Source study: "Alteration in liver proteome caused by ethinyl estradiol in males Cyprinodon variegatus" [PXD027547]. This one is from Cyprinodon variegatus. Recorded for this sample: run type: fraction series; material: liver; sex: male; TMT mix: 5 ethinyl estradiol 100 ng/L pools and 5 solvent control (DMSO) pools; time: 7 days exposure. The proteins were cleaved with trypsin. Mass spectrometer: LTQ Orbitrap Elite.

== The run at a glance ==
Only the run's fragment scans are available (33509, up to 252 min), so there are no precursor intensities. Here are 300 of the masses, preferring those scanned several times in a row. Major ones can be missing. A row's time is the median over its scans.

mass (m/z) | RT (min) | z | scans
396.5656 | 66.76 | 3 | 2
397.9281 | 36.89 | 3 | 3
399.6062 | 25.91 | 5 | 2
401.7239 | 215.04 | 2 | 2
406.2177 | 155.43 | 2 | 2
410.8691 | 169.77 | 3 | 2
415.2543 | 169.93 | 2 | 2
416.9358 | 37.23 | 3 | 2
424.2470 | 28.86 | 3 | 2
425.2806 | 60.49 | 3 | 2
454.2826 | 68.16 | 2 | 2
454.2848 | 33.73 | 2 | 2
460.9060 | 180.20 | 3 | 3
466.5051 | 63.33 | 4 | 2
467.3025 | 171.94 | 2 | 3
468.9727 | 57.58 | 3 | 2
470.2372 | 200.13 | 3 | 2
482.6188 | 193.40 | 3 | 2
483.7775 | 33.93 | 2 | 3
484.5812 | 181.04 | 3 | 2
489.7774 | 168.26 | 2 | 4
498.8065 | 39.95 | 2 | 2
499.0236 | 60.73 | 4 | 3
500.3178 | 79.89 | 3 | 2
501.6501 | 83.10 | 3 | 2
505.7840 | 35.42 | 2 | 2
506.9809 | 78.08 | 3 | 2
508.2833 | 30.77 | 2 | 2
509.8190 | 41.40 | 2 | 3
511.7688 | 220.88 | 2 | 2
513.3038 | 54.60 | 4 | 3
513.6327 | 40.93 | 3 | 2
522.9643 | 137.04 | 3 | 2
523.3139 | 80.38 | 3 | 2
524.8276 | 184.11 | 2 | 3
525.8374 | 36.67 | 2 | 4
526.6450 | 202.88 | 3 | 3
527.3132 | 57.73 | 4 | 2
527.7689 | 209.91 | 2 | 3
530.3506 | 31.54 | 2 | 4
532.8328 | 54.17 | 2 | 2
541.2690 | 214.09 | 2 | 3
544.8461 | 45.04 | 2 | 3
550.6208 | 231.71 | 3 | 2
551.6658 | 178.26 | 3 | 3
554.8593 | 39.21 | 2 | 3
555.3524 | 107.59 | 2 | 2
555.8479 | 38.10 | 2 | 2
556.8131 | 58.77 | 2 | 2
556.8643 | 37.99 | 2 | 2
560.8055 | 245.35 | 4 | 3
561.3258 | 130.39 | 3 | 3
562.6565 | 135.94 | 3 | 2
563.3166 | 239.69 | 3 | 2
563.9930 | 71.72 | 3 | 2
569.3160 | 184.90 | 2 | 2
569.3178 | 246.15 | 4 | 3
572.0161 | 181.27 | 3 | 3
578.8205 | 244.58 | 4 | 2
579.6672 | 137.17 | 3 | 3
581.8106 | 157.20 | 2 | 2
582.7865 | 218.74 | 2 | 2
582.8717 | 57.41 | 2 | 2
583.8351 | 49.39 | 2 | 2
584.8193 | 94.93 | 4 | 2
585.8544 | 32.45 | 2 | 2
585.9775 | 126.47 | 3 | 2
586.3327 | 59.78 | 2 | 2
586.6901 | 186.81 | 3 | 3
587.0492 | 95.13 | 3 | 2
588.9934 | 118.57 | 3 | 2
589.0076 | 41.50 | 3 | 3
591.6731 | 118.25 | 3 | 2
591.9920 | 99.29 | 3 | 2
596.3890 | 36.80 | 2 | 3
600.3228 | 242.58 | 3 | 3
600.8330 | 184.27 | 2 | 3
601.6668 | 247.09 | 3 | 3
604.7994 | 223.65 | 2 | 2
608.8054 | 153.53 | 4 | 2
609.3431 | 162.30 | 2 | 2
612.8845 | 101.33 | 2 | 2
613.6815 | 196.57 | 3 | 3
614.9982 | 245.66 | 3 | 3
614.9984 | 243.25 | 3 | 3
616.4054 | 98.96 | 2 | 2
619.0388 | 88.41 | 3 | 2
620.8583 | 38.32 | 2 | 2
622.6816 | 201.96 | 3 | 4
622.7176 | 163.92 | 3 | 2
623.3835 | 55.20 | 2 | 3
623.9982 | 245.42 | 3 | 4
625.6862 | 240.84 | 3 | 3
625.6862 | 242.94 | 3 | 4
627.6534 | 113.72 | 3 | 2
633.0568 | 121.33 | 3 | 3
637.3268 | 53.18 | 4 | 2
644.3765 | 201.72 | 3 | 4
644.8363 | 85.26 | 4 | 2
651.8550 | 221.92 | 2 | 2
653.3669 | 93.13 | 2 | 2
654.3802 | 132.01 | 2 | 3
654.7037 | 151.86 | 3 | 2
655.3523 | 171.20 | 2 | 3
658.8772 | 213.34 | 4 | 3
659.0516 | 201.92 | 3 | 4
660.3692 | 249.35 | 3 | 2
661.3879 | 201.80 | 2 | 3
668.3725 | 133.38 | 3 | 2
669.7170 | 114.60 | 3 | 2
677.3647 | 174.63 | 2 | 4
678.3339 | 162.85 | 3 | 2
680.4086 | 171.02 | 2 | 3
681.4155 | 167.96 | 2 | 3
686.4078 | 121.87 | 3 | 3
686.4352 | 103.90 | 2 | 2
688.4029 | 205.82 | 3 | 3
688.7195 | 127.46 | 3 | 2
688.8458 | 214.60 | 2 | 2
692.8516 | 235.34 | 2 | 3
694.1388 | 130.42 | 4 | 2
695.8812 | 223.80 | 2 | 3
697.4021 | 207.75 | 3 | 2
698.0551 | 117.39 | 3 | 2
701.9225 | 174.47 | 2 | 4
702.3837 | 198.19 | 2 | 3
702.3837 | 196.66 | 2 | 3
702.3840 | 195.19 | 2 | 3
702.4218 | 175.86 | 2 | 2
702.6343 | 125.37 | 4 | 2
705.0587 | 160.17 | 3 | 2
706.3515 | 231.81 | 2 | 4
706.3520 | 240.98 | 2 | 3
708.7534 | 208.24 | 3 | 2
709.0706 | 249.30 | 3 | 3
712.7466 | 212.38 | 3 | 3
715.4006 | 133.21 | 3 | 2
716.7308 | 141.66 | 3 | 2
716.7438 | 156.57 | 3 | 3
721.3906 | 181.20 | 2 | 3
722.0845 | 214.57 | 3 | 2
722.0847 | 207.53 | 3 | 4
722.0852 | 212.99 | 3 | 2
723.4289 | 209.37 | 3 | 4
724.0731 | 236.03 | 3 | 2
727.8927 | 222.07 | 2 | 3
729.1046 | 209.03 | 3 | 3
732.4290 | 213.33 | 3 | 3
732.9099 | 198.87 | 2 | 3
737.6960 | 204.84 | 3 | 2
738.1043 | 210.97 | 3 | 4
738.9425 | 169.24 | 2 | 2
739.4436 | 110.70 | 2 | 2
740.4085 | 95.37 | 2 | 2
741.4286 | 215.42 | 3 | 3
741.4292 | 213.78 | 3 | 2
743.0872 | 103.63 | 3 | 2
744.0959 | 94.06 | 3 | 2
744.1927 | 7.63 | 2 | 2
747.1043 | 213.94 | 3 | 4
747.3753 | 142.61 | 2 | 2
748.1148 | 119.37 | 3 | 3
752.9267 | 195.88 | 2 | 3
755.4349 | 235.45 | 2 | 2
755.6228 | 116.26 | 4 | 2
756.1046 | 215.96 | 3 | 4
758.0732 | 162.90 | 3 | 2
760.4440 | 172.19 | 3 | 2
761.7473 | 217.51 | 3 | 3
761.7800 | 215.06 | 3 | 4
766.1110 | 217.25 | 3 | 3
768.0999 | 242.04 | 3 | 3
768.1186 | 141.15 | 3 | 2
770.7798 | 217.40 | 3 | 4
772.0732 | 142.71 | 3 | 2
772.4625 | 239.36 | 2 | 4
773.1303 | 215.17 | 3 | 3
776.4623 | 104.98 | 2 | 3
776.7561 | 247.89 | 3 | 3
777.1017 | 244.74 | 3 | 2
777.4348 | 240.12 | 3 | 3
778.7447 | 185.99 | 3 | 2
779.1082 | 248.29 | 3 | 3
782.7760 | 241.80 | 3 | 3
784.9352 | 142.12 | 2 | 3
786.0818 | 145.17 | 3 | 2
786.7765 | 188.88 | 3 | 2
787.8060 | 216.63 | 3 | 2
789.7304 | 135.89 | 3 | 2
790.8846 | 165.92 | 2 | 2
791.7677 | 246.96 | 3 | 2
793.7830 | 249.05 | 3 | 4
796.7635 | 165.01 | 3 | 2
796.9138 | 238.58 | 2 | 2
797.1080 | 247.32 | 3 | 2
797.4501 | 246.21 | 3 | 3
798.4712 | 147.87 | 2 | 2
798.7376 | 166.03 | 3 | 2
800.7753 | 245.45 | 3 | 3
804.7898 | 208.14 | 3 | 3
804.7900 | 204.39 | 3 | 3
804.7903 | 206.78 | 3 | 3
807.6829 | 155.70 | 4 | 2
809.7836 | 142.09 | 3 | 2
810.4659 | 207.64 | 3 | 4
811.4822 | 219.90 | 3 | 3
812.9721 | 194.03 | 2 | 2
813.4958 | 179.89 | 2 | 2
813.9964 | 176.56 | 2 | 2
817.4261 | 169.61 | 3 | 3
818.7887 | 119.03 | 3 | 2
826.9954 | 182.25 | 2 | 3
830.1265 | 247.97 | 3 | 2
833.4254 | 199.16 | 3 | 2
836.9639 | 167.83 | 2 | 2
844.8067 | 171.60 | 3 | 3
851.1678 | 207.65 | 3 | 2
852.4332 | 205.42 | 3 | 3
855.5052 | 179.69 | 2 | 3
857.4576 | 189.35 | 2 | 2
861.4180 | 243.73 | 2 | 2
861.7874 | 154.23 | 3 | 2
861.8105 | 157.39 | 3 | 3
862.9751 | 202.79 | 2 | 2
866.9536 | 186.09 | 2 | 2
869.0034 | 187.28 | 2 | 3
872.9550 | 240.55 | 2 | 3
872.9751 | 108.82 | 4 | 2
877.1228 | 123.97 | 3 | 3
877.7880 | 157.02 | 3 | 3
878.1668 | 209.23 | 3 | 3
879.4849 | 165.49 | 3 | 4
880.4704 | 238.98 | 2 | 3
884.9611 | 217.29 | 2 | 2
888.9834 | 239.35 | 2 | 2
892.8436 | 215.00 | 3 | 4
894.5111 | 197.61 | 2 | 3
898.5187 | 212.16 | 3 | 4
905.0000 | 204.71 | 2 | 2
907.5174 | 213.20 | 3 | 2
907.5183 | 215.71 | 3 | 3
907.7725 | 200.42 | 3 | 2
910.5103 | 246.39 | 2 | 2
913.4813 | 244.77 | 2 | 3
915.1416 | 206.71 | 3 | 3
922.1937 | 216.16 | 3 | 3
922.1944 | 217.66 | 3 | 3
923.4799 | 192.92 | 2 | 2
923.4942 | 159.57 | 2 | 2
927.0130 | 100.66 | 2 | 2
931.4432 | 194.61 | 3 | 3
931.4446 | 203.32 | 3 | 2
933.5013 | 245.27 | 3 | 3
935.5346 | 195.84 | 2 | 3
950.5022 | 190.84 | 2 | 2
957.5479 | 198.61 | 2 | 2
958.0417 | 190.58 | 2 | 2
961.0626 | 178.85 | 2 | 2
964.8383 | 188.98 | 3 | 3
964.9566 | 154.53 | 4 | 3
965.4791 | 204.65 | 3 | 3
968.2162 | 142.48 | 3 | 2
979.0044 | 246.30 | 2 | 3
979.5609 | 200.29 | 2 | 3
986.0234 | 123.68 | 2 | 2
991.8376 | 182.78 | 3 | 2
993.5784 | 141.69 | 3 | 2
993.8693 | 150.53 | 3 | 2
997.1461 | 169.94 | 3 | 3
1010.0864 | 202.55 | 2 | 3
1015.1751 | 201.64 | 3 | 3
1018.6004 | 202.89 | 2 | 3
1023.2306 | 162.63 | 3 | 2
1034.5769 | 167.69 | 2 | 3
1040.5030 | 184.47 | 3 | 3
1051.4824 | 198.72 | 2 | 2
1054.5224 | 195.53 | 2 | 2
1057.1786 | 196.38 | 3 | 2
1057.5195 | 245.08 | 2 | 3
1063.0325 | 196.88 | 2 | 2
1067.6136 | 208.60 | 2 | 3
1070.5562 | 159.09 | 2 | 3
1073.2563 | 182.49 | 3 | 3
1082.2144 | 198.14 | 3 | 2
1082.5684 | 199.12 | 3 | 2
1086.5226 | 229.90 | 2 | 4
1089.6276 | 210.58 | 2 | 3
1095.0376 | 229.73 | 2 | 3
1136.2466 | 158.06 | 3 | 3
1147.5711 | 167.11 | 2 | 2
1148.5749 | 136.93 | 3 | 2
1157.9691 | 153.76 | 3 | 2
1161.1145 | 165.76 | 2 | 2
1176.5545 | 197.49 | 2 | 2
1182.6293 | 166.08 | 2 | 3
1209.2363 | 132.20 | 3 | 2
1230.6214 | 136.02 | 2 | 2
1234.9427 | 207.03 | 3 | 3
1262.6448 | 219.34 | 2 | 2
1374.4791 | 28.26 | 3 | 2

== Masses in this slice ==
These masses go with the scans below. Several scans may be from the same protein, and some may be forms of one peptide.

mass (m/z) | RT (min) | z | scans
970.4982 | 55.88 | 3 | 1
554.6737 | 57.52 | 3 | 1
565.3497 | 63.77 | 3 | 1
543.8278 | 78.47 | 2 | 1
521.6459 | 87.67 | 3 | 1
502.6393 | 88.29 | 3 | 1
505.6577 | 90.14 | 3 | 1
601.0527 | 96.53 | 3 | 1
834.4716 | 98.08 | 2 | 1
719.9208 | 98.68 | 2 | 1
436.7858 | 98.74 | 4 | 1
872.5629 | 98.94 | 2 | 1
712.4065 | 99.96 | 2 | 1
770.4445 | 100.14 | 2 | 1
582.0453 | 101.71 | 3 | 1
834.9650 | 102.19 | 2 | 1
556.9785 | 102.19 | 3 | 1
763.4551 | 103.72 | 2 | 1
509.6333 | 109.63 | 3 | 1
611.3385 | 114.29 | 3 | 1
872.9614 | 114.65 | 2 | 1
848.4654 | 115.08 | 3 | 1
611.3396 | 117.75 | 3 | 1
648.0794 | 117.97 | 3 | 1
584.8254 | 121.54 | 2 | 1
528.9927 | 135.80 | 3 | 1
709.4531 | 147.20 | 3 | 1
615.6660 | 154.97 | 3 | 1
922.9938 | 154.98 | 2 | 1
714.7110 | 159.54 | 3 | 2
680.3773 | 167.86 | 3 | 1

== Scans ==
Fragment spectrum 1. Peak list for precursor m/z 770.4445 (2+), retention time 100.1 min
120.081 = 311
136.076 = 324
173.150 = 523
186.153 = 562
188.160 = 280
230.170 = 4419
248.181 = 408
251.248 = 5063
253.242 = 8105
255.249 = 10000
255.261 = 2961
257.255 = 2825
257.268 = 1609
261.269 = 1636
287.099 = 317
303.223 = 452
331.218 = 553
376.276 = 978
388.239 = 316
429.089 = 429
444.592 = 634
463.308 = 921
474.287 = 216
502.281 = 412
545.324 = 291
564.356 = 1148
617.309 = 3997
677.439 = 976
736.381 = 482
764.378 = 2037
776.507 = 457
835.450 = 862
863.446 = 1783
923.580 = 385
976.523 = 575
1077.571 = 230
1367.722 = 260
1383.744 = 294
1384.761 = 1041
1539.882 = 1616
Peak annotations:
mz,ion
230.170,cleaved tag
617.309,b4+
764.378,b5+
863.446,b6+
1539.882,p+
564.356,y3+
376.276,y1+
677.439,y4+
463.308,y2+
835.450,a6+
976.523,b7+
331.218,b1+
736.381,a5+
776.507,y5+
303.223,a1+
502.281,b3+
923.580,y6+
287.099,GND internal
388.239,b2+
120.081,immonium F
1077.571,b8+
474.287,a3+
ID: (+229.16)-TGNDFVITSK(+229.16)
Estimated confidence: 0.99
Source protein: Fatty acid-binding protein, liver-type (A0A3Q2GN34)

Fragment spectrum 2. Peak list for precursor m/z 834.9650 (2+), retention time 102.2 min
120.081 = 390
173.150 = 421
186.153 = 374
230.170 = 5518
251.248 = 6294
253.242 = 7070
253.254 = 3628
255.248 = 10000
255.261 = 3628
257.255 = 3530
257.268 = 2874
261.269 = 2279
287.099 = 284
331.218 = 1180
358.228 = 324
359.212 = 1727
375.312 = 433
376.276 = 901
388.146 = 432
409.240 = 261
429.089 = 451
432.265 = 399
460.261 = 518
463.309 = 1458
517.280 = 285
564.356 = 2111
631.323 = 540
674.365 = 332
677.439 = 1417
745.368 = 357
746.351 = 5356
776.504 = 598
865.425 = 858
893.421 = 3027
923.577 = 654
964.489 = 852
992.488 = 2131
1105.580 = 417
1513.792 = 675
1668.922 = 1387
Against scan 1, this peptide measures about 129.04 Da heavier. The peaks in common include that scan's y1+, y2+, y3+, y4+, y5+ and y6+. Shifted by that mass: that scan's b1+ to 460.261 (b2+ here), b2+ to 517.280 (b3+ here), b3+ to 631.323 (b4+ here), b4+ to 746.351 (b5+ here), b5+ to 893.421 (b6+ here).
Peak annotations:
mz,ion
230.170,cleaved tag
746.351,b5+
893.421,b6+
992.488,b7+
564.356,y3+
359.212,b1+
463.309,y2+
677.439,y4+
1668.922,p+
331.218,a1+
376.276,y1+
865.425,a6+
964.489,a7+
923.577,y6+
776.504,y5+
631.323,b4+
460.261,b2+
388.146,TGND internal
1105.580,b8+
432.265,a2+
120.081,immonium F
517.280,b3+
287.099,GND internal
ID: (+229.16)-Q(+0.98)TGNDFVITSK(+229.16)
Estimated confidence: 0.98
Source protein: Fatty acid-binding protein, liver-type (A0A3Q2GN34)

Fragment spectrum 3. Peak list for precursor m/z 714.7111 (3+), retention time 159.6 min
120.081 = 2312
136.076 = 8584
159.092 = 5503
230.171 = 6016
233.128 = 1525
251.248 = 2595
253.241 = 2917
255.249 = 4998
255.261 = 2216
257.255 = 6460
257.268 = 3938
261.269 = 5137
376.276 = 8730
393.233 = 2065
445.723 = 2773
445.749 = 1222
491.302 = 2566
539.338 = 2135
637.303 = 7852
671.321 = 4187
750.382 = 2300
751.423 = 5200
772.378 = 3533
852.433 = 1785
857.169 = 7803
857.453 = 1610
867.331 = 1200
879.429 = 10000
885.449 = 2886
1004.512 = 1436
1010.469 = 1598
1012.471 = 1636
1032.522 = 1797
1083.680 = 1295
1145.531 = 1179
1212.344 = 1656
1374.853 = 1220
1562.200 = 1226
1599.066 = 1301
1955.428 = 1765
Peak annotations:
mz,ion
376.276,y1+
136.076,immonium Y
230.171,cleaved tag
751.423,y4+
671.321,b3+
772.378,b4+
885.449,b5+
491.302,y2+
120.081,immonium F
393.233,b1+
1032.522,b6+
ID: (+229.16)-YYDTIFYPVPYDK(+229.16)
Estimated confidence: 0.99
Source protein: glucuronosyltransferase (A0A3Q2GNB6)

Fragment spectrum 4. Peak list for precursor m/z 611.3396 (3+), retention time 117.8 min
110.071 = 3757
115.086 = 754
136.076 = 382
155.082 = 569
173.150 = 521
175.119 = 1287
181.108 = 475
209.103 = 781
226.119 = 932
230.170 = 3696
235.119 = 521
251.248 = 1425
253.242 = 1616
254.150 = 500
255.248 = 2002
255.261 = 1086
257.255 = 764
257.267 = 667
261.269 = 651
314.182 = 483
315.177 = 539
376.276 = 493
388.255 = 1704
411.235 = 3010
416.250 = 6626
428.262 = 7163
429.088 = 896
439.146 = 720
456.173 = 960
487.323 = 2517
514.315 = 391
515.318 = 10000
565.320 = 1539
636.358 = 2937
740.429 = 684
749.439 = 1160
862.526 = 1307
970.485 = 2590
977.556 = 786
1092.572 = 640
Peak annotations:
mz,ion
515.318,b2+
428.262,y4+
416.250,b1+
110.071,immonium H
230.170,cleaved tag
411.235,y4-NH3+
636.358,y6+
970.485,b6+
487.323,a2+
388.255,a1+
565.320,y5+
862.526,y8+
175.119,y1+
749.439,y7+
456.173,PQN(+0.98)D internal
226.119,PQ internal
977.556,y9+
209.103,AH internal
740.429,b4+
1092.572,y10+
155.082,PG internal
235.119,HP internal
254.150,PGV internal
314.182,y3-NH3+
181.108,AH-CO internal
ID: (+229.16)-WVPQN(+0.98)DLLAHPGVR
Estimated confidence: 0.99
Source protein: glucuronosyltransferase (A0A3Q2GNB6)

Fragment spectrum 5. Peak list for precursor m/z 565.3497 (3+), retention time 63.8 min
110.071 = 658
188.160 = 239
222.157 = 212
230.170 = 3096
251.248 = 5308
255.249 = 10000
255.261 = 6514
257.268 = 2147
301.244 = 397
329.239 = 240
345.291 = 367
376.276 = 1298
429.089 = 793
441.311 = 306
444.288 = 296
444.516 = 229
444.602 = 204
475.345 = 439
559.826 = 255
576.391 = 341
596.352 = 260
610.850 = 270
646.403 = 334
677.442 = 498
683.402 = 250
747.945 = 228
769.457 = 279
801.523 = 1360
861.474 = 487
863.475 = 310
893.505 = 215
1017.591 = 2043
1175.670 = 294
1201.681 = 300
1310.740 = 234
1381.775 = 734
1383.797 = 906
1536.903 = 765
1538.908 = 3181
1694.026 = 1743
Peak annotations:
mz,ion
230.170,cleaved tag
1017.591,b5+
1694.026,p+
801.523,b3+
376.276,y1+
677.442,y4+
475.345,y2+
301.244,a1+
576.391,y3+
1201.681,b7-H2O+
559.826,b6++
683.402,y8++
329.239,b1+
893.505,y6+
ID: (+229.16)-VK(+229.16)DTN(+0.98)TTVK(+229.16)
Estimated confidence: 0.98
Source protein: glucuronosyltransferase (A0A3Q2GNB6)

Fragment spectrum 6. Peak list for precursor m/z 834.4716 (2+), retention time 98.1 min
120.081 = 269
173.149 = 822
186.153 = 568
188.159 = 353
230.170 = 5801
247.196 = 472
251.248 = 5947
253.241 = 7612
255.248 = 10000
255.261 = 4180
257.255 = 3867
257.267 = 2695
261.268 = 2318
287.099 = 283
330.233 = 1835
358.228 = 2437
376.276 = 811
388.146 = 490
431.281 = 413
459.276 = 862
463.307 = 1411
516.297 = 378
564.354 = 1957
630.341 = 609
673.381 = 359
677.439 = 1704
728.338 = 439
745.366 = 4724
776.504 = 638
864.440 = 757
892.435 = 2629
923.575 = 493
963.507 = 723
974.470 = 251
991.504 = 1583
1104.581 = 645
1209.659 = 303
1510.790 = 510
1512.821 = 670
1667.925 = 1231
Relative to scan 2, this peptide measures about 0.99 Da lighter. The peaks in common include that scan's y1+, y2+, y3+, y4+, y5+ and y6+. Moved by the same mass: that scan's b1+ to 358.228, b2+ to 459.276, b3+ to 516.297, b4+ to 630.341, b5+ to 745.366.
Peak annotations:
mz,ion
230.170,cleaved tag
745.366,b5+
892.435,b6+
358.228,b1+
564.354,y3+
330.233,a1+
677.439,y4+
991.504,b7+
463.307,y2+
1667.925,p+
459.276,b2+
376.276,y1+
864.440,a6+
963.507,a7+
1104.581,b8+
776.504,y5+
630.341,b4+
923.575,y6+
388.146,TGND internal
728.338,b5-NH3+
431.281,a2+
516.297,b3+
1209.659,y9+
287.099,GND internal
120.081,immonium F
974.470,b7-NH3+
ID: (+229.16)-QTGNDFVITSK(+229.16)
Estimated confidence: 0.99
Source protein: Fatty acid-binding protein, liver-type (A0A3Q2GN34)

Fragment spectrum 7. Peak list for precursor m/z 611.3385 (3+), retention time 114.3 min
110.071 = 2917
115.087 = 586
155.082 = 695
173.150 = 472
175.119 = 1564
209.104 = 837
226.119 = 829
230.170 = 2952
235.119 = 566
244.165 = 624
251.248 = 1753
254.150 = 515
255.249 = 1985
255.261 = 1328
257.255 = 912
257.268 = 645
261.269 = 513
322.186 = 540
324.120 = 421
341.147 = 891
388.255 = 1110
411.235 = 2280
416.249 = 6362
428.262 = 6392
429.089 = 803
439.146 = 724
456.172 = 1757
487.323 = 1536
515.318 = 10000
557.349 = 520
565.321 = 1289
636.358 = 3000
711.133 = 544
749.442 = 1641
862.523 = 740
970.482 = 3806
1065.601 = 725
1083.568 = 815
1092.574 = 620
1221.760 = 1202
Same precursor as scan 4, but 3 min earlier. Shared peaks include that scan's b6+, y1+, y4+, y5+, y6+, y7+, y8+ and y10+.
Peak annotations:
mz,ion
515.318,b2+
428.262,y4+
416.249,b1+
970.482,b6+
636.358,y6+
230.170,cleaved tag
110.071,immonium H
411.235,y4-NH3+
456.172,PQN(+0.98)D internal
749.442,y7+
175.119,y1+
487.323,a2+
565.321,y5+
388.255,a1+
341.147,PQN(+0.98) internal
209.104,AH internal
226.119,PQ internal
1083.568,b7+
862.523,y8+
155.082,PG internal
1092.574,y10+
235.119,HP internal
322.186,LAH internal
254.150,PGV internal
ID: (+229.16)-WVPQN(+0.98)DLLAHPGVR
Estimated confidence: 0.95
Source protein: glucuronosyltransferase (A0A3Q2GNB6)

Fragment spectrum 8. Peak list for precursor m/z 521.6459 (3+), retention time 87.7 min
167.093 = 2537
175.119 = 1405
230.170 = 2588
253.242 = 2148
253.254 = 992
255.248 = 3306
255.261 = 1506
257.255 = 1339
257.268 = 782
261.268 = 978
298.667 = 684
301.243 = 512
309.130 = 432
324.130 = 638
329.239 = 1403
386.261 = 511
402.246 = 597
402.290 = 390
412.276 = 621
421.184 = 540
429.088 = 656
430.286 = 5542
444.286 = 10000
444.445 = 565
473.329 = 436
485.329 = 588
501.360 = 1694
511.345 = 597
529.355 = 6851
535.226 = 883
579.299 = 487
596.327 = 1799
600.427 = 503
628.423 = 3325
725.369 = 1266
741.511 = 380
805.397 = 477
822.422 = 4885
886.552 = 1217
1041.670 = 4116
Peak annotations:
mz,ion
529.355,b3+
430.286,b2+
822.422,y6+
628.423,b4+
230.170,cleaved tag
596.327,y4+
501.360,a3+
175.119,y1+
329.239,b1+
725.369,y5+
535.226,PEH(+57.02)N internal
298.667,y4++
324.130,EH(+57.02) internal
412.276,b2-H2O+
402.246,y3+
511.345,b3-H2O+
421.184,PEH(+57.02) internal
301.243,a1+
600.427,a4+
579.299,y4-NH3+
805.397,y6-NH3+
309.130,H(+57.02)N internal
402.290,a2+
741.511,b5+
ID: (+229.16)-VTVVIPEH(+57.02)NLR
Estimated confidence: 0.90
Source protein: glucuronosyltransferase (A0A3Q2GNB6)

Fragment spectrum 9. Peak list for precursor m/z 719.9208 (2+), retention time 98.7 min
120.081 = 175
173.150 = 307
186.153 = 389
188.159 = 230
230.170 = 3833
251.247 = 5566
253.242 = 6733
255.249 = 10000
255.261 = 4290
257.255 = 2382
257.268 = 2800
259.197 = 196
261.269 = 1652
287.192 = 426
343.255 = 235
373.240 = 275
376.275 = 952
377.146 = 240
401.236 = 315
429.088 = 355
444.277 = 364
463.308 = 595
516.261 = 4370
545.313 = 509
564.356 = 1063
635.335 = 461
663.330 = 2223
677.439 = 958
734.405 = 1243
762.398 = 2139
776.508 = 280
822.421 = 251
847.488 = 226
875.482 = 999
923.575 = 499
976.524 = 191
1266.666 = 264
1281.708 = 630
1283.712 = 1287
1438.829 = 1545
Against scan 1, this peptide measures about 101.05 Da lighter. Recurring here: that scan's y1+, y2+, y3+, y4+, y5+ and y6+. Shifted by that mass: scan 1's b2+ to 287.192 (b1+ here), b3+ to 401.236 (b2+ here), b4+ to 516.261 (b3+ here), b5+ to 663.330 (b4+ here), b6+ to 762.398 (b5+ here).
Peak annotations:
mz,ion
516.261,b3+
230.170,cleaved tag
663.330,b4+
762.398,b5+
1438.829,p+
734.405,a5+
564.356,y3+
875.482,b6+
677.439,y4+
376.275,y1+
463.308,y2+
923.575,y6+
635.335,a4+
287.192,b1+
401.236,b2+
776.508,y5+
373.240,a2+
377.146,NDF internal
847.488,a6+
259.197,a1+
976.524,b7+
120.081,immonium F
ID: (+229.16)-GNDFVITSK(+229.16)
Estimated confidence: 0.99
Source protein: Fatty acid-binding protein, liver-type (A0A3Q2GN34)

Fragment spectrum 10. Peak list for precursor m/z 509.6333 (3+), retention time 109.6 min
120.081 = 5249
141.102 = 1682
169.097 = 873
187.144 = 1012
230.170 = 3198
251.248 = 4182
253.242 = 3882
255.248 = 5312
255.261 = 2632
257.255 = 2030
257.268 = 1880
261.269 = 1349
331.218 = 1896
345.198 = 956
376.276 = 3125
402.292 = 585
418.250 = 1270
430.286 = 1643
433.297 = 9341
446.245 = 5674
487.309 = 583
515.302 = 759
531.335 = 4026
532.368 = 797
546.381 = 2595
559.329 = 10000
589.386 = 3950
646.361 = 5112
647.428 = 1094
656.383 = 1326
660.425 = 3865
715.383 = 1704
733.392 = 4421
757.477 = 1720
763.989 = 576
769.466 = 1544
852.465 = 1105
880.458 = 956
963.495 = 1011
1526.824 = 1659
Peak annotations:
mz,ion
433.297,y2+
120.081,immonium F
646.361,b4+
733.392,b5+
531.335,b3+
230.170,cleaved tag
376.276,y1+
546.381,y3+
331.218,b1+
715.383,b5-H2O+
430.286,b2+
852.465,a6+
647.428,y4+
963.495,b7-H2O+
880.458,b6+
402.292,a2+
ID: (+229.16)-TVTN(+0.98)SFTIGK(+229.16)
Estimated confidence: 0.99
Source protein: Fatty acid-binding protein, liver-type (A0A3Q2GN34)

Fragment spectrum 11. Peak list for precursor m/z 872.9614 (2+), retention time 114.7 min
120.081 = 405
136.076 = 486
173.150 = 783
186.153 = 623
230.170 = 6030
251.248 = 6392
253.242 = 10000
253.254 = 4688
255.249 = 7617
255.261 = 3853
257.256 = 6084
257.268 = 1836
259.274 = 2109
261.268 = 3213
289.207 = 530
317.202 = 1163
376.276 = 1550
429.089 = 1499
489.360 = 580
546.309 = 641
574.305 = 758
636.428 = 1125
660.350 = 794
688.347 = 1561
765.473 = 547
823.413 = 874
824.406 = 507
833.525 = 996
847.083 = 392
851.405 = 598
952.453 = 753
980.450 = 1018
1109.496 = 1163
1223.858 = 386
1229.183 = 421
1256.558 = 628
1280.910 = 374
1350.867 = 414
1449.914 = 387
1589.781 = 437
Peak annotations:
mz,ion
230.170,cleaved tag
688.347,b4+
376.276,y1+
317.202,b1+
1109.496,b7+
636.428,y3+
980.450,b6+
823.413,a5+
660.350,a4+
574.305,b3+
952.453,a6+
546.309,a3+
1256.558,b8+
851.405,b5+
489.360,y2+
765.473,y4+
289.207,a1+
136.076,immonium Y
120.081,immonium F
ID: (+229.16)-SQENYEEFLK(+229.16)
Estimated confidence: 0.99
Source protein: Fatty acid-binding protein, liver-type (A0A3Q2GN34)

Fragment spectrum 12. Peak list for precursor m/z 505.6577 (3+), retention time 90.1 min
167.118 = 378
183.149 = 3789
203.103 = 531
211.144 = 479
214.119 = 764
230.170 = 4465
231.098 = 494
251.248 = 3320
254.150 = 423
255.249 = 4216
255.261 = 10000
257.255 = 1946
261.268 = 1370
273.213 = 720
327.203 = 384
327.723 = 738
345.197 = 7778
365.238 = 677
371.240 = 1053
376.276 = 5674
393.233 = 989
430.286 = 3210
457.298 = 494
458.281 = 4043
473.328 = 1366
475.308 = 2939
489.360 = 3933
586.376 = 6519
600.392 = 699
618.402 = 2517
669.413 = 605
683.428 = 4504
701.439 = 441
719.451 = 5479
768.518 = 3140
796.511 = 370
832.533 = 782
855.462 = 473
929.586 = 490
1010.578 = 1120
Peak annotations:
mz,ion
586.376,b3+
376.276,y1+
719.451,y4+
683.428,b4+
230.170,cleaved tag
489.360,y2+
768.518,a5+
618.402,y3+
832.533,y5+
600.392,y3-H2O+
929.586,y6+
701.439,y4-H2O+
796.511,b5+
ID: DIK(+229.16)PITEIK(+229.16)
Estimated confidence: 0.99
Source protein: Fatty acid-binding protein, liver-type (A0A3Q2GN34)

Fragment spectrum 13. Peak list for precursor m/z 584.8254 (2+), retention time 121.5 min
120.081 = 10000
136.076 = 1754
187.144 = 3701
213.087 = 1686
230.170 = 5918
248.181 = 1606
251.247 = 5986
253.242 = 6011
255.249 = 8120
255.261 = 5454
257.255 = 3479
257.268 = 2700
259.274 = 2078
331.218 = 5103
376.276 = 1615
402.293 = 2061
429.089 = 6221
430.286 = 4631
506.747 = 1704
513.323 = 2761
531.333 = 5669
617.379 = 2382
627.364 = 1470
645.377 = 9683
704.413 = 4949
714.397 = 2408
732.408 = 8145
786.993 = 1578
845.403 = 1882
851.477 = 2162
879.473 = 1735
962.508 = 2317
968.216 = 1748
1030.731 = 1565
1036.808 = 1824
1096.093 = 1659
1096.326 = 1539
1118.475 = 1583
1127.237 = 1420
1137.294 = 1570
Against scan 10, the neutral mass is about 358.24 Da lighter. Recurring here: scan 10's b1+, b2+ and b3+.
Peak annotations:
mz,ion
120.081,immonium F
645.377,b4+
732.408,b5+
230.170,cleaved tag
531.333,b3+
331.218,b1+
704.413,a5+
430.286,b2+
513.323,b3-H2O+
714.397,b5-H2O+
617.379,a4+
962.508,b7-H2O+
851.477,a6+
402.293,a2+
879.473,b6+
627.364,b4-H2O+
ID: (+229.16)-TVTNSFTIG
Estimated confidence: 0.99
Source protein: Fatty acid-binding protein, liver-type (A0A3Q2GN34)

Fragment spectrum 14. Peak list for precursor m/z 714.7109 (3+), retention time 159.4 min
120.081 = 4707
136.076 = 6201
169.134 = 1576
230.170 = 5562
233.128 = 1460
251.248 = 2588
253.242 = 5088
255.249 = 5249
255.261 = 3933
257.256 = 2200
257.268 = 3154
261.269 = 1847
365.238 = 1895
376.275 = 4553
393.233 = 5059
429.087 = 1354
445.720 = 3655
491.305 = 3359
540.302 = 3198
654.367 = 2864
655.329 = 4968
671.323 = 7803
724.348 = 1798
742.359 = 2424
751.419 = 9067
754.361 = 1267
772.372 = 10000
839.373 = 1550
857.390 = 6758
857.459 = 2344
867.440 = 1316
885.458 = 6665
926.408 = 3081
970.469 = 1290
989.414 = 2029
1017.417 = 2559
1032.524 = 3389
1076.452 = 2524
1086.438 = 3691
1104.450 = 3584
The same precursor as scan 3 and at about the same time. Recurring here: that scan's b1+, b3+, b4+, b5+, b6+, y1+, y2+ and y4+.
Peak annotations:
mz,ion
772.372,b4+
751.419,y4+
671.323,b3+
885.458,b5+
136.076,immonium Y
230.170,cleaved tag
393.233,b1+
120.081,immonium F
376.275,y1+
1032.524,b6+
491.305,y2+
654.367,y3+
857.459,a5+
365.238,a1+
867.440,b5-H2O+
754.361,b4-H2O+
ID: (+229.16)-YYDTIFYPVPYDK(+229.16)
Estimated confidence: 0.99
Source protein: glucuronosyltransferase (A0A3Q2GNB6)

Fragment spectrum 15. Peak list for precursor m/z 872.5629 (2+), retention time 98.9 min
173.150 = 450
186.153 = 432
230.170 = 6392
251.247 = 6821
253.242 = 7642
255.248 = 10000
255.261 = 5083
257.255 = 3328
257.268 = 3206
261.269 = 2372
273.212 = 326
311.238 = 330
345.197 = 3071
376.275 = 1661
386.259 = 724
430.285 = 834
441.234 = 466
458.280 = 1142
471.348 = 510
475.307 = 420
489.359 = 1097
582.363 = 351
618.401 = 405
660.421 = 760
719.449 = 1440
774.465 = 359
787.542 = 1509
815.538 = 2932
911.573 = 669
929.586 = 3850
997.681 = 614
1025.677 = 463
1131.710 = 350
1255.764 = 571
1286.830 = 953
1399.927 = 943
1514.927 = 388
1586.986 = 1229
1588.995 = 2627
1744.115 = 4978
Relative to scan 12, this peptide measures about 229.16 Da heavier. Shared peaks include scan 12's y1+, y2+, y3+, y4+ and y6+. Shifted by that mass: that scan's b3+ to 815.538, b5+ to 1025.677.
Peak annotations:
mz,ion
230.170,cleaved tag
1744.115,p+
929.586,y6+
345.197,b1+
815.538,b3+
376.275,y1+
787.542,a3+
719.449,y4+
458.280,b2+
489.359,y2+
1399.927,y8+
430.285,a2+
911.573,y6-H2O+
997.681,a5+
1255.764,b7+
471.348,y2-H2O+
441.234,PITE internal
1025.677,b5+
618.401,y3+
ID: (+229.16)-DIK(+229.16)PITEIK(+229.16)
Estimated confidence: 0.99
Source protein: Fatty acid-binding protein, liver-type (A0A3Q2GN34)

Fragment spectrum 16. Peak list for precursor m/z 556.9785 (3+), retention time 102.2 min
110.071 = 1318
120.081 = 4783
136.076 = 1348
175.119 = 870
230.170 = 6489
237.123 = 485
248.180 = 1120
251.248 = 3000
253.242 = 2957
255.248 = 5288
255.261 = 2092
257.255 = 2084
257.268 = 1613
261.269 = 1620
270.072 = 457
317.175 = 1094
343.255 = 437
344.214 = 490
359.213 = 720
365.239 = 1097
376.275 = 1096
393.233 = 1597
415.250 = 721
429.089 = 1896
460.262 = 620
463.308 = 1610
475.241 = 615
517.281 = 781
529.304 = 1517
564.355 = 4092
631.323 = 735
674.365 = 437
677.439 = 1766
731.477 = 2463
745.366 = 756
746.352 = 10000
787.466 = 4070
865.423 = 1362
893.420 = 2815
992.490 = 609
Same neutral mass as scan 2, in a different charge state and at about the same time. Recurring here: that scan's b4+, b5+, b6+, b7+, y1+, y2+, y3+ and y4+.
Peak annotations:
mz,ion
746.352,b5+
230.170,cleaved tag
120.081,immonium F
564.355,y3+
893.420,b6+
677.439,y4+
463.308,y2+
865.423,a6+
376.275,y1+
517.281,b3+
631.323,b4+
359.213,b1+
460.262,b2+
992.490,b7+
ID: (+229.16)-Q(+0.98)TGNDFVITSK(+229.16)
Estimated confidence: 0.99
Source protein: Fatty acid-binding protein, liver-type (A0A3Q2GN34)

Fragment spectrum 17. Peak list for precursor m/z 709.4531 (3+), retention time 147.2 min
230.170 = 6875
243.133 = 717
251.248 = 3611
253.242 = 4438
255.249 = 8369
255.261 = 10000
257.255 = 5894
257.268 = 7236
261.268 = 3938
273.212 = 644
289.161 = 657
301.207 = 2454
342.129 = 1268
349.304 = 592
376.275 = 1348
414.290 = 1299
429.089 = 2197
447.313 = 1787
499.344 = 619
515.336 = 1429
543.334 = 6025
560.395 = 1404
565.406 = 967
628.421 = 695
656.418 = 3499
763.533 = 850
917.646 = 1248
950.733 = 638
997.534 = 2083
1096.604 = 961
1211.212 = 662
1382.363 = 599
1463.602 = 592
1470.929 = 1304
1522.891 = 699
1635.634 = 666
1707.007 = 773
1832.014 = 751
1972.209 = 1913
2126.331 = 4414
Peak annotations:
mz,ion
230.170,cleaved tag
543.334,b3+
2126.331,p+
656.418,b4+
301.207,b1+
997.534,b7+
447.313,y2+
515.336,a3+
560.395,y3+
376.275,y1+
1470.929,y9+
414.290,b2+
342.129,PED internal
917.646,y4+
565.406,y6++
1096.604,b8+
628.421,a4+
273.212,a1+
ID: (+229.16)-ALELPEDVIK(+229.16)IAK(+229.16)
Estimated confidence: 0.99
Source protein: Fatty acid-binding protein, liver-type (A0A3Q2GN34)

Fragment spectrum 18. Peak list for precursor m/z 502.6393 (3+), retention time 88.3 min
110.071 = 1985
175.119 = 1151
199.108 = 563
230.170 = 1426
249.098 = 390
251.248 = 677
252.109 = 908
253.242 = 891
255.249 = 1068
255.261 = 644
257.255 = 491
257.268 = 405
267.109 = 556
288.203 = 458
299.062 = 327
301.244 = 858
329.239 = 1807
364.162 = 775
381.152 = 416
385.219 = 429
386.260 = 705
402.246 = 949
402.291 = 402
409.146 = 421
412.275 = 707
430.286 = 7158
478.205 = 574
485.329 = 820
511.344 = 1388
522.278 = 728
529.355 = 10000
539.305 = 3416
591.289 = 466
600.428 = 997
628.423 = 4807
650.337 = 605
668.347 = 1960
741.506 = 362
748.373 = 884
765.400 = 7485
Against scan 8, the neutral mass is about 57.02 Da lighter. The peaks in common include scan 8's b1+, b2+, b3+, b4+, b5+, y1+ and y3+. Moved by the same mass: that scan's y4+ to 539.305, y5+ to 668.347, y6+ to 765.400.
Peak annotations:
mz,ion
529.355,b3+
765.400,y6+
430.286,b2+
628.423,b4+
539.305,y4+
110.071,immonium H
668.347,y5+
329.239,b1+
230.170,cleaved tag
511.344,b3-H2O+
175.119,y1+
600.428,a4+
402.246,y3+
252.109,HN internal
748.373,y6-NH3+
301.244,a1+
364.162,PEH internal
522.278,y4-NH3+
412.275,b2-H2O+
650.337,y5-H2O+
478.205,PEHN internal
267.109,EH internal
591.289,PEHNL internal
288.203,y2+
385.219,y3-NH3+
381.152,EHN internal
402.291,a2+
249.098,EH-H2O internal
741.506,b5+
ID: (+229.16)-VTVVIPEHNLR
Estimated confidence: 0.99
Source protein: glucuronosyltransferase (A0A3Q2GNB6)

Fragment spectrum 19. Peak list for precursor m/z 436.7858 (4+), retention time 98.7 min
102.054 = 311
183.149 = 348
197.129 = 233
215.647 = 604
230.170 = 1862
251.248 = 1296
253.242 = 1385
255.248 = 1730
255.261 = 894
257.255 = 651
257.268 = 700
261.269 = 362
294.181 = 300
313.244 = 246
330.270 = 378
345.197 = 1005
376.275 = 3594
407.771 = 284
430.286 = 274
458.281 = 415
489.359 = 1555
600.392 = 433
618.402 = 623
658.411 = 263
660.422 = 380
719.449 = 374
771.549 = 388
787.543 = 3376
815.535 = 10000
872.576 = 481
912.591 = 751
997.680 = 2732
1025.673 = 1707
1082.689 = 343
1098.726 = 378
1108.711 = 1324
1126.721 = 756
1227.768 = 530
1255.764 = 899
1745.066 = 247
Same neutral mass as scan 15, at another charge and at about the same time. Shared peaks include scan 15's b2+, b3+, b5+, b7+, y1+, y2+, y3+ and y4+.
Peak annotations:
mz,ion
815.535,b3+
376.275,y1+
787.543,a3+
997.680,a5+
230.170,cleaved tag
1025.673,b5+
489.359,y2+
1108.711,b6-H2O+
345.197,b1+
1255.764,b7+
1126.721,b6+
912.591,b4+
618.402,y3+
1227.768,a7+
600.392,y3-H2O+
458.281,b2+
1098.726,a6+
719.449,y4+
102.054,immonium E
430.286,a2+
ID: (+229.16)-DIK(+229.16)PITEIK(+229.16)
Estimated confidence: 0.99
Source protein: Fatty acid-binding protein, liver-type (A0A3Q2GN34)

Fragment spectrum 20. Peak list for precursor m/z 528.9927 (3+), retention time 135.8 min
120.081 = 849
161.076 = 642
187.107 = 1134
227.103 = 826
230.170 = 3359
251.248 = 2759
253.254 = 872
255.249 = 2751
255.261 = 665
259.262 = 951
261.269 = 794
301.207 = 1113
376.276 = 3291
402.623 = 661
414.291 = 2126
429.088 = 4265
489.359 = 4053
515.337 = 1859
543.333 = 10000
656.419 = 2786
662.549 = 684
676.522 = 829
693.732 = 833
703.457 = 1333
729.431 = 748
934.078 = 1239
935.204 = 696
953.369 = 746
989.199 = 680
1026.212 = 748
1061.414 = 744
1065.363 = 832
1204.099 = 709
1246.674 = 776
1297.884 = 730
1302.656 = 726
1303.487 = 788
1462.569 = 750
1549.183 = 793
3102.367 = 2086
Relative to scan 17, the neutral mass is about 541.38 Da lighter. The peaks in common include that scan's b1+, b2+, b3+, b4+ and y1+.
Peak annotations:
mz,ion
543.333,b3+
489.359,y2+
230.170,cleaved tag
376.276,y1+
656.419,b4+
414.291,b2+
515.337,a3+
703.457,y4+
301.207,b1+
227.103,PE internal
ID: (+229.16)-ALELPEDVIK(+229.16)
Estimated confidence: 0.99
Source protein: Fatty acid-binding protein, liver-type (A0A3Q2GN34)

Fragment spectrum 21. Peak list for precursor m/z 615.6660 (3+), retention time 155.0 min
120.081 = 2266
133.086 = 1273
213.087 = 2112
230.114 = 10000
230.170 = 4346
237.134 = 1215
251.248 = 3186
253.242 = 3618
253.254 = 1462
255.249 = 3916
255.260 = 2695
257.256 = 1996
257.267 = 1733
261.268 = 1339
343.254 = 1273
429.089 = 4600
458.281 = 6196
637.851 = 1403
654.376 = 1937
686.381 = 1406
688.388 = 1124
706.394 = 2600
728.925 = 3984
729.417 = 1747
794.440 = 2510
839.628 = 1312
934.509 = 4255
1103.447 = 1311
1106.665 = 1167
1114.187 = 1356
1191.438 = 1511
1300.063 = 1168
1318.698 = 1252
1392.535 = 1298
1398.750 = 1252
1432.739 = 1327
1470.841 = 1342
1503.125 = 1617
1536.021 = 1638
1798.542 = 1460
Peak annotations:
mz,ion
230.114,y2+
458.281,b2+
230.170,cleaved tag
934.509,b6+
706.394,b4+
120.081,immonium F
213.087,y2-NH3+
686.381,b10++
637.851,b9++
343.254,b1+
688.388,b4-H2O+
ID: (+229.16)-IDFTLDSPRPLMPN
Estimated confidence: 0.99
Source protein: glucuronosyltransferase (A0A3Q2GNB6)

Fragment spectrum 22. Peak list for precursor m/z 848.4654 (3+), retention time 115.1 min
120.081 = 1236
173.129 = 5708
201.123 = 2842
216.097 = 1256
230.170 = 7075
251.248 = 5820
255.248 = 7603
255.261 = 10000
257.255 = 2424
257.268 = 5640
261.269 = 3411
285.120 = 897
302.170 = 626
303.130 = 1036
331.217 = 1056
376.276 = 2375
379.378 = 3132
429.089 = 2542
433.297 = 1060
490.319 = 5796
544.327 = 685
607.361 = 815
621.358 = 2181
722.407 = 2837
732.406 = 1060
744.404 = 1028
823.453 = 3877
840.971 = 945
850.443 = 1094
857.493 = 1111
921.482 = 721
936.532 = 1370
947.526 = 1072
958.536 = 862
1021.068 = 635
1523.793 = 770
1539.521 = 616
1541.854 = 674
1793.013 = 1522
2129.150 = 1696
Peak annotations:
mz,ion
230.170,cleaved tag
490.319,y3+
173.129,a2+
823.453,y6+
201.123,b2+
722.407,y5+
376.276,y1+
621.358,y4+
1793.013,y13+
936.532,y7+
120.081,immonium F
947.526,y14++
433.297,y2+
303.130,TNS internal
285.120,TNS-H2O internal
544.327,GK(+229.16)E internal
1021.068,y15++
302.170,b3+
ID: TVTNSFTIGK(+229.16)EAEITTMGGK(+229.16)
Estimated confidence: 0.99
Source protein: Fatty acid-binding protein, liver-type (A0A3Q2GN34)

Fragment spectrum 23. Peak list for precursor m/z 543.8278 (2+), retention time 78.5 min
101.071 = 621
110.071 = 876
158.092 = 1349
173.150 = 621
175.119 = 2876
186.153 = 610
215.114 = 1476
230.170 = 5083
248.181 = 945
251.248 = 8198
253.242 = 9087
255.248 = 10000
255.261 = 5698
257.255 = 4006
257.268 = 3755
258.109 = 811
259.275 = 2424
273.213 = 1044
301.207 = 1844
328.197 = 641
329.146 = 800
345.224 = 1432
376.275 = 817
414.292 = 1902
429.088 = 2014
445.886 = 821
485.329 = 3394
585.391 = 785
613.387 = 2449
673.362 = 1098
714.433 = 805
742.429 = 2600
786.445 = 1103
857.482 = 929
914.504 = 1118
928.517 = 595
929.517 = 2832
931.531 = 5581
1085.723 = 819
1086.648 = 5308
Peak annotations:
mz,ion
1086.648,p+
230.170,cleaved tag
485.329,b3+
175.119,y1+
742.429,b5+
613.387,b4+
414.292,b2+
301.207,b1+
215.114,y2-NH3+
345.224,y3+
158.092,y1-NH3+
786.445,y7+
673.362,y6+
273.213,a1+
714.433,a5+
329.146,AQE internal
585.391,a4+
328.197,y3-NH3+
101.071,immonium Q
ID: (+229.16)-ALAQELGR
Estimated confidence: 0.99
Source protein: glucuronosyltransferase (A0A3Q2GNB6)

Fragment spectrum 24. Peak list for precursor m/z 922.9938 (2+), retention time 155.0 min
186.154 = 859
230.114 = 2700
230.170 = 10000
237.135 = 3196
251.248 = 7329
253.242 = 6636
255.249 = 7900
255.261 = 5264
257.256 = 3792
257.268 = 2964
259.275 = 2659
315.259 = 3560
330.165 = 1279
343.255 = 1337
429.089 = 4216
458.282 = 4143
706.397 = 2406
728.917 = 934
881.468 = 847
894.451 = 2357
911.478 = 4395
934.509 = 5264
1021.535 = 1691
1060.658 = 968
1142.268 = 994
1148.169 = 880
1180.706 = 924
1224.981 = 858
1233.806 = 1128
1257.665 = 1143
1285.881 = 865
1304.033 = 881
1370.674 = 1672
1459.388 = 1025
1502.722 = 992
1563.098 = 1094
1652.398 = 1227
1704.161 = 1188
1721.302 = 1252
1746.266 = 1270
The same neutral mass as scan 21, in a different charge state and at about the same time. Shared peaks include that scan's b1+, b2+, b4+, b6+ and y2+.
Peak annotations:
mz,ion
230.170,cleaved tag
934.509,b6+
911.478,y8+
458.282,b2+
315.259,a1+
230.114,y2+
706.397,b4+
894.451,y8-NH3+
1021.535,b7+
1370.674,y12-NH3+
343.255,b1+
330.165,TLD internal
1257.665,b9-NH3+
1502.722,y13+
ID: (+229.16)-IDFTLDSPRPLMPN
Estimated confidence: 0.85
Could also be: other [0.15]
Source protein: glucuronosyltransferase (A0A3Q2GNB6)

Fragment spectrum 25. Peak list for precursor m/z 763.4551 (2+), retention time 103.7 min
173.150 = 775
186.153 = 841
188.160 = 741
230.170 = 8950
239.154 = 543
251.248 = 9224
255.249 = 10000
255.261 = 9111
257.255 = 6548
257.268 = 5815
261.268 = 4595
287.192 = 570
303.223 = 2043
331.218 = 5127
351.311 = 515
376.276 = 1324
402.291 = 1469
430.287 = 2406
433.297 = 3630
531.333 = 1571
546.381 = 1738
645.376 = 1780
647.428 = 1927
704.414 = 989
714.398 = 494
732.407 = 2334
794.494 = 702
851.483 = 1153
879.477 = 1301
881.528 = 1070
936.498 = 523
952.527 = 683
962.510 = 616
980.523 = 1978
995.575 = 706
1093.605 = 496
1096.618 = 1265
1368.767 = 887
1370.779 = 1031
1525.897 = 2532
Compared with scan 10, the neutral mass is about 0.98 Da lighter. Recurring here: that scan's b1+, b2+, b3+, y1+, y2+, y3+ and y4+. Shifted by that mass: scan 10's b4+ to 645.376, b5+ to 732.407, b6+ to 879.477.
Peak annotations:
mz,ion
230.170,cleaved tag
331.218,b1+
433.297,y2+
1525.897,p+
430.287,b2+
732.407,b5+
303.223,a1+
980.523,b7+
647.428,y4+
645.376,b4+
546.381,y3+
531.333,b3+
402.291,a2+
376.276,y1+
879.477,b6+
1096.618,y8+
851.483,a6+
881.528,y6+
704.414,a5+
995.575,y7+
794.494,y5+
952.527,a7+
962.510,b7-H2O+
1093.605,b8+
714.398,b5-H2O+
ID: (+229.16)-TVTNSFTIGK(+229.16)
Estimated confidence: 0.99
Source protein: Fatty acid-binding protein, liver-type (A0A3Q2GN34)

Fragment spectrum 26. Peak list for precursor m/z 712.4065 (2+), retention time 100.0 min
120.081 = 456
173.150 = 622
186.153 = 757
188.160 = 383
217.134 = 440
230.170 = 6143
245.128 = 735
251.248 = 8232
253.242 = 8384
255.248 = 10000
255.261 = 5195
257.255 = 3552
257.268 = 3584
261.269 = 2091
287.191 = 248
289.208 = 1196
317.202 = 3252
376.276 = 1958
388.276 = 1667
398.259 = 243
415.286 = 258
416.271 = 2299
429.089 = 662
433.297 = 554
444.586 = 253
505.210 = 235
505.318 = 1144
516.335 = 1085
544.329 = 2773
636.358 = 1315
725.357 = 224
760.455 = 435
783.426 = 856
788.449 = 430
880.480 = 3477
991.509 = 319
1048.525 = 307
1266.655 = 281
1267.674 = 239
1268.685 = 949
Peak annotations:
mz,ion
230.170,cleaved tag
880.480,y5+
317.202,b1+
544.329,b3+
416.271,b2+
376.276,y1+
388.276,a2+
636.358,y3+
289.208,a1+
505.318,y2+
516.335,a3+
783.426,y4+
120.081,immonium F
760.455,a5+
788.449,b5+
991.509,y6-NH3+
1048.525,b7+
398.259,b2-H2O+
505.210,PFME internal
ID: (+229.16)-SVQPFMEK(+229.16)
Estimated confidence: 0.99
Source protein: glucuronosyltransferase (A0A3Q2GNB6)

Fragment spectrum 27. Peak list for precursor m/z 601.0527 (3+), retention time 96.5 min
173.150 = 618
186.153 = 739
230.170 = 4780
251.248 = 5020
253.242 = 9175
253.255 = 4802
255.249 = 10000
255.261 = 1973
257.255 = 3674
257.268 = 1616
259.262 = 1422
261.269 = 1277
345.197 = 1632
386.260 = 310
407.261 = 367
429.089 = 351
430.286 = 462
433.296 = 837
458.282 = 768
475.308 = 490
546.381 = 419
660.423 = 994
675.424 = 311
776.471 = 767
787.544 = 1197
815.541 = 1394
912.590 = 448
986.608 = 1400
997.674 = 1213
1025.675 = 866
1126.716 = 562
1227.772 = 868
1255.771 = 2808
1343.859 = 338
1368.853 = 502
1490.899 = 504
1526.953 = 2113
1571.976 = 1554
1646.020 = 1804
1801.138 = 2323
Peak annotations: nothing assigned
ID: unassigned

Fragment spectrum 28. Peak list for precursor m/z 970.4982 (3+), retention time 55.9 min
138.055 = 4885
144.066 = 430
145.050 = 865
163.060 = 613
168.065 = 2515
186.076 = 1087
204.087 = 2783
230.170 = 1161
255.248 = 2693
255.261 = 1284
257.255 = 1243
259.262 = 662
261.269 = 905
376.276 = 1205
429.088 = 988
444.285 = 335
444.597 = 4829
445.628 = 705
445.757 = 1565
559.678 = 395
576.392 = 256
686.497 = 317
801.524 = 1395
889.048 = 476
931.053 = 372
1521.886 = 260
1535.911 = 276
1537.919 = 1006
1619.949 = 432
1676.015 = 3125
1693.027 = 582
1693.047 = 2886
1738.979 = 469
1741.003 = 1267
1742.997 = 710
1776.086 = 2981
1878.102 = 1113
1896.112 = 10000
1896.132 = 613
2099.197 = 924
Peak annotations:
mz,ion
138.055,HexNAc fragment
1693.047,Y0+
204.087,HexNAc
168.065,HexNAc-2H2O
801.524,b3+
376.276,y1+
230.170,cleaved tag
186.076,HexNAc-H2O
2099.197,Y2+
1896.132,Y1+
144.066,HexNAc fragment
686.497,b2+
576.392,y3+
ID: (+229.16)-VK(+229.16)DTN(+1216.42)TTVK(+229.16)
Estimated confidence: 0.90
Source protein: glucuronosyltransferase (A0A3Q2GNB6)

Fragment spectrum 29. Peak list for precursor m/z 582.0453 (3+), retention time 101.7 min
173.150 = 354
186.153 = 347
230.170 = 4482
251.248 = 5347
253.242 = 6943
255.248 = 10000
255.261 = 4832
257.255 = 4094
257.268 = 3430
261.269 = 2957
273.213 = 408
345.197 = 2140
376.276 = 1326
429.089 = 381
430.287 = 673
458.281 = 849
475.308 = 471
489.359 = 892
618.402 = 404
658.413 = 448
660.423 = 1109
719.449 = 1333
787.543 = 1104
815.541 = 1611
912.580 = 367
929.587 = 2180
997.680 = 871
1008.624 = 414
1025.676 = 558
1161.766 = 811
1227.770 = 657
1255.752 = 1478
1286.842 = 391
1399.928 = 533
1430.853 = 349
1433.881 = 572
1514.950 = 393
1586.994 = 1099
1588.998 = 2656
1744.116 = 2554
Same neutral mass as scan 19, at another charge, but 3 min later. The peaks in common include that scan's b1+, b2+, b3+, b5+, y1+, y2+, y3+ and y4+.
Peak annotations:
mz,ion
230.170,cleaved tag
1744.116,p+
929.587,y6+
345.197,b1+
815.541,b3+
719.449,y4+
376.276,y1+
787.543,a3+
489.359,y2+
997.680,a5+
458.281,b2+
430.287,a2+
1025.676,b5+
1399.928,y8+
618.402,y3+
1286.842,y7+
ID: (+229.16)-DIK(+229.16)PITEIK(+229.16)
Estimated confidence: 0.99
Source protein: Fatty acid-binding protein, liver-type (A0A3Q2GN34)

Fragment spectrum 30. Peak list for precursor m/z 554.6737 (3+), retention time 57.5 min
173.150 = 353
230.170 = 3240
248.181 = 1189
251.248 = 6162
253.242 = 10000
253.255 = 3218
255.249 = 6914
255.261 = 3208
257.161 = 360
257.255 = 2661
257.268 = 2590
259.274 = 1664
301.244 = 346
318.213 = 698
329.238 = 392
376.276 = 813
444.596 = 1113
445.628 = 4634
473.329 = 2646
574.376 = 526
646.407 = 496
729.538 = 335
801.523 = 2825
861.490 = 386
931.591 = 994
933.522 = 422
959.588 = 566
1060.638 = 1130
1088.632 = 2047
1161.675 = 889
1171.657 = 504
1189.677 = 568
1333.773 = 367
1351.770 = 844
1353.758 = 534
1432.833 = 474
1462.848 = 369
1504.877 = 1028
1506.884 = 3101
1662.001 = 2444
Peak annotations:
mz,ion
230.170,cleaved tag
801.523,b3+
473.329,y2+
1662.001,p+
1088.632,b6+
1060.638,a6+
376.276,y1+
1189.677,b7+
959.588,b5+
574.376,y3+
329.238,b1+
861.490,y6+
1333.773,y8+
301.244,a1+
ID: (+229.16)-VK(+229.16)DSAETPK(+229.16)
Estimated confidence: 0.99
Source protein: glucuronosyltransferase (A0A3Q2GNB6)

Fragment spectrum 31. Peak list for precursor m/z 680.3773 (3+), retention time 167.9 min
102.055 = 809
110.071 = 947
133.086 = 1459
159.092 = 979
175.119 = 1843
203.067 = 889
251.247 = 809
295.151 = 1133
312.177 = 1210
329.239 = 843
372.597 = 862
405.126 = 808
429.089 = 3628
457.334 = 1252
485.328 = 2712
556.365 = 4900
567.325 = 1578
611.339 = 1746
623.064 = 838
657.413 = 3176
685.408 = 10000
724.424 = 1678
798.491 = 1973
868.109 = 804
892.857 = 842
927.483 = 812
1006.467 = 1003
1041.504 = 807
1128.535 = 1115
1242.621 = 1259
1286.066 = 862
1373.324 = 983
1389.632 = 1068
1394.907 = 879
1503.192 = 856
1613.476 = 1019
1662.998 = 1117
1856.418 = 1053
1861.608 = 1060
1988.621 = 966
Peak annotations:
mz,ion
685.408,b5+
556.365,b4+
657.413,a5+
485.328,b3+
798.491,b6+
175.119,y1+
611.339,y4+
724.424,y5+
457.334,a3+
312.177,y2+
295.151,y2-NH3+
1128.535,y9+
159.092,immonium W
110.071,immonium H
203.067,SD internal
329.239,b1+
102.055,immonium E
405.126,SDSD internal
1041.504,y8+
ID: (+229.16)-VGVAEILSDSDIWLHR
Estimated confidence: 0.99
Source protein: glucuronosyltransferase (A0A3Q2GNB6)

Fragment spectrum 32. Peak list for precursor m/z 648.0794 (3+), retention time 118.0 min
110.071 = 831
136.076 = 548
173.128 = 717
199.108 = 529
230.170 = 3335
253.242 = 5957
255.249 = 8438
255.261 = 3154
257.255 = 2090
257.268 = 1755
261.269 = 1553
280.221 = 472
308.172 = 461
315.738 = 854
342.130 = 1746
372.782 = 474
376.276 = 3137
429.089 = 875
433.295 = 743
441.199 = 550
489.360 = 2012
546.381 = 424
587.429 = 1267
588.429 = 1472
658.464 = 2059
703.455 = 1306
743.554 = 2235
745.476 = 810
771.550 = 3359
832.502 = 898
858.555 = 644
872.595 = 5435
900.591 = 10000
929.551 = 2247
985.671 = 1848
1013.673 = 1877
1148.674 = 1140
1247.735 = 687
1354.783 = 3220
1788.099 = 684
Compared with scan 20, the neutral mass is about 357.26 Da heavier. The peaks in common include that scan's y1+, y2+ and y4+. Moved by the same mass: that scan's b1+ to 658.464 (b2+ here), b2+ to 771.550 (b3+ here), b3+ to 900.591 (b4+ here), b4+ to 1013.673 (b5+ here).
Peak annotations:
mz,ion
900.591,b4+
872.595,a4+
771.550,b3+
230.170,cleaved tag
1354.783,b8+
376.276,y1+
929.551,y6+
743.554,a3+
658.464,b2+
489.360,y2+
1013.673,b5+
342.130,PED internal
588.429,y3+
703.455,y4+
587.429,b1+
832.502,y5+
441.199,PEDV internal
ID: (+229.16)-K(+229.16)ALELPEDVIK(+229.16)
Estimated confidence: 0.99
Source protein: Fatty acid-binding protein, liver-type (A0A3Q2GN34)

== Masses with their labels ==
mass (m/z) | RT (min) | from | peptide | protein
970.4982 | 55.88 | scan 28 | (+229.16)-VK(+229.16)DTN(+1216.42)TTVK(+229.16) | glucuronosyltransferase (A0A3Q2GNB6)
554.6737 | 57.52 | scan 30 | (+229.16)-VK(+229.16)DSAETPK(+229.16) | glucuronosyltransferase (A0A3Q2GNB6)
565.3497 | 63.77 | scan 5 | (+229.16)-VK(+229.16)DTN(+0.98)TTVK(+229.16) | glucuronosyltransferase (A0A3Q2GNB6)
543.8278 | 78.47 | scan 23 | (+229.16)-ALAQELGR | glucuronosyltransferase (A0A3Q2GNB6)
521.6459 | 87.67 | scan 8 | (+229.16)-VTVVIPEH(+57.02)NLR | glucuronosyltransferase (A0A3Q2GNB6)
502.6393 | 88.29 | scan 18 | (+229.16)-VTVVIPEHNLR | glucuronosyltransferase (A0A3Q2GNB6)
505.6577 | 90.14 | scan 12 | DIK(+229.16)PITEIK(+229.16) | Fatty acid-binding protein, liver-type (A0A3Q2GN34)
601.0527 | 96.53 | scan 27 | unlabelled | -
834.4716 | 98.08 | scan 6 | (+229.16)-QTGNDFVITSK(+229.16) | Fatty acid-binding protein, liver-type (A0A3Q2GN34)
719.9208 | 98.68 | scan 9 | (+229.16)-GNDFVITSK(+229.16) | Fatty acid-binding protein, liver-type (A0A3Q2GN34)
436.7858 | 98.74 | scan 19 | (+229.16)-DIK(+229.16)PITEIK(+229.16) | Fatty acid-binding protein, liver-type (A0A3Q2GN34)
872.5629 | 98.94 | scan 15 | (+229.16)-DIK(+229.16)PITEIK(+229.16) | Fatty acid-binding protein, liver-type (A0A3Q2GN34)
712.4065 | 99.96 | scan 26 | (+229.16)-SVQPFMEK(+229.16) | glucuronosyltransferase (A0A3Q2GNB6)
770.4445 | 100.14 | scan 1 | (+229.16)-TGNDFVITSK(+229.16) | Fatty acid-binding protein, liver-type (A0A3Q2GN34)
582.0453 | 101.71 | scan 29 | (+229.16)-DIK(+229.16)PITEIK(+229.16) | Fatty acid-binding protein, liver-type (A0A3Q2GN34)
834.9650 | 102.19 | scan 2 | (+229.16)-Q(+0.98)TGNDFVITSK(+229.16) | Fatty acid-binding protein, liver-type (A0A3Q2GN34)
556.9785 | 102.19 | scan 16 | (+229.16)-Q(+0.98)TGNDFVITSK(+229.16) | Fatty acid-binding protein, liver-type (A0A3Q2GN34)
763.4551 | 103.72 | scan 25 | (+229.16)-TVTNSFTIGK(+229.16) | Fatty acid-binding protein, liver-type (A0A3Q2GN34)
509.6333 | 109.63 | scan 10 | (+229.16)-TVTN(+0.98)SFTIGK(+229.16) | Fatty acid-binding protein, liver-type (A0A3Q2GN34)
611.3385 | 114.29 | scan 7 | (+229.16)-WVPQN(+0.98)DLLAHPGVR | glucuronosyltransferase (A0A3Q2GNB6)
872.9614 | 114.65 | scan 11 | (+229.16)-SQENYEEFLK(+229.16) | Fatty acid-binding protein, liver-type (A0A3Q2GN34)
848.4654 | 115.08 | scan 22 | TVTNSFTIGK(+229.16)EAEITTMGGK(+229.16) | Fatty acid-binding protein, liver-type (A0A3Q2GN34)
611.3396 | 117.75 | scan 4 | (+229.16)-WVPQN(+0.98)DLLAHPGVR | glucuronosyltransferase (A0A3Q2GNB6)
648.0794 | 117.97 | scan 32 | (+229.16)-K(+229.16)ALELPEDVIK(+229.16) | Fatty acid-binding protein, liver-type (A0A3Q2GN34)
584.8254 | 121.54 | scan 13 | (+229.16)-TVTNSFTIG | Fatty acid-binding protein, liver-type (A0A3Q2GN34)
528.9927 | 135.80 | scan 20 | (+229.16)-ALELPEDVIK(+229.16) | Fatty acid-binding protein, liver-type (A0A3Q2GN34)
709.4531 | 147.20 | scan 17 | (+229.16)-ALELPEDVIK(+229.16)IAK(+229.16) | Fatty acid-binding protein, liver-type (A0A3Q2GN34)
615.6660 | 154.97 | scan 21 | (+229.16)-IDFTLDSPRPLMPN | glucuronosyltransferase (A0A3Q2GNB6)
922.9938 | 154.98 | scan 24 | (+229.16)-IDFTLDSPRPLMPN | glucuronosyltransferase (A0A3Q2GNB6)
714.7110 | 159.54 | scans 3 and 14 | (+229.16)-YYDTIFYPVPYDK(+229.16) | glucuronosyltransferase (A0A3Q2GNB6)
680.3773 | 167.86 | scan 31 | (+229.16)-VGVAEILSDSDIWLHR | glucuronosyltransferase (A0A3Q2GNB6)

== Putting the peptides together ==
- Scans 1, 2, 6, 9, 10, 11, 12, 13, 15, 16, 17, 19, 20, 22, 25, 29 and 32: 11 peptides of Fatty acid-binding protein, liver-type (A0A3Q2GN34). These scans cover residues 11-53 and 58-77 of its 126 residues.
- Scans 3, 4, 5, 7, 8, 14, 18, 21, 23, 24, 26, 28, 30 and 31: 9 peptides of glucuronosyltransferase (A0A3Q2GNB6). These scans cover residues 25-33, 40-48, 74-81, 86-96, 102-114, 131-138, 272-301 and 382-395 of its 552 residues.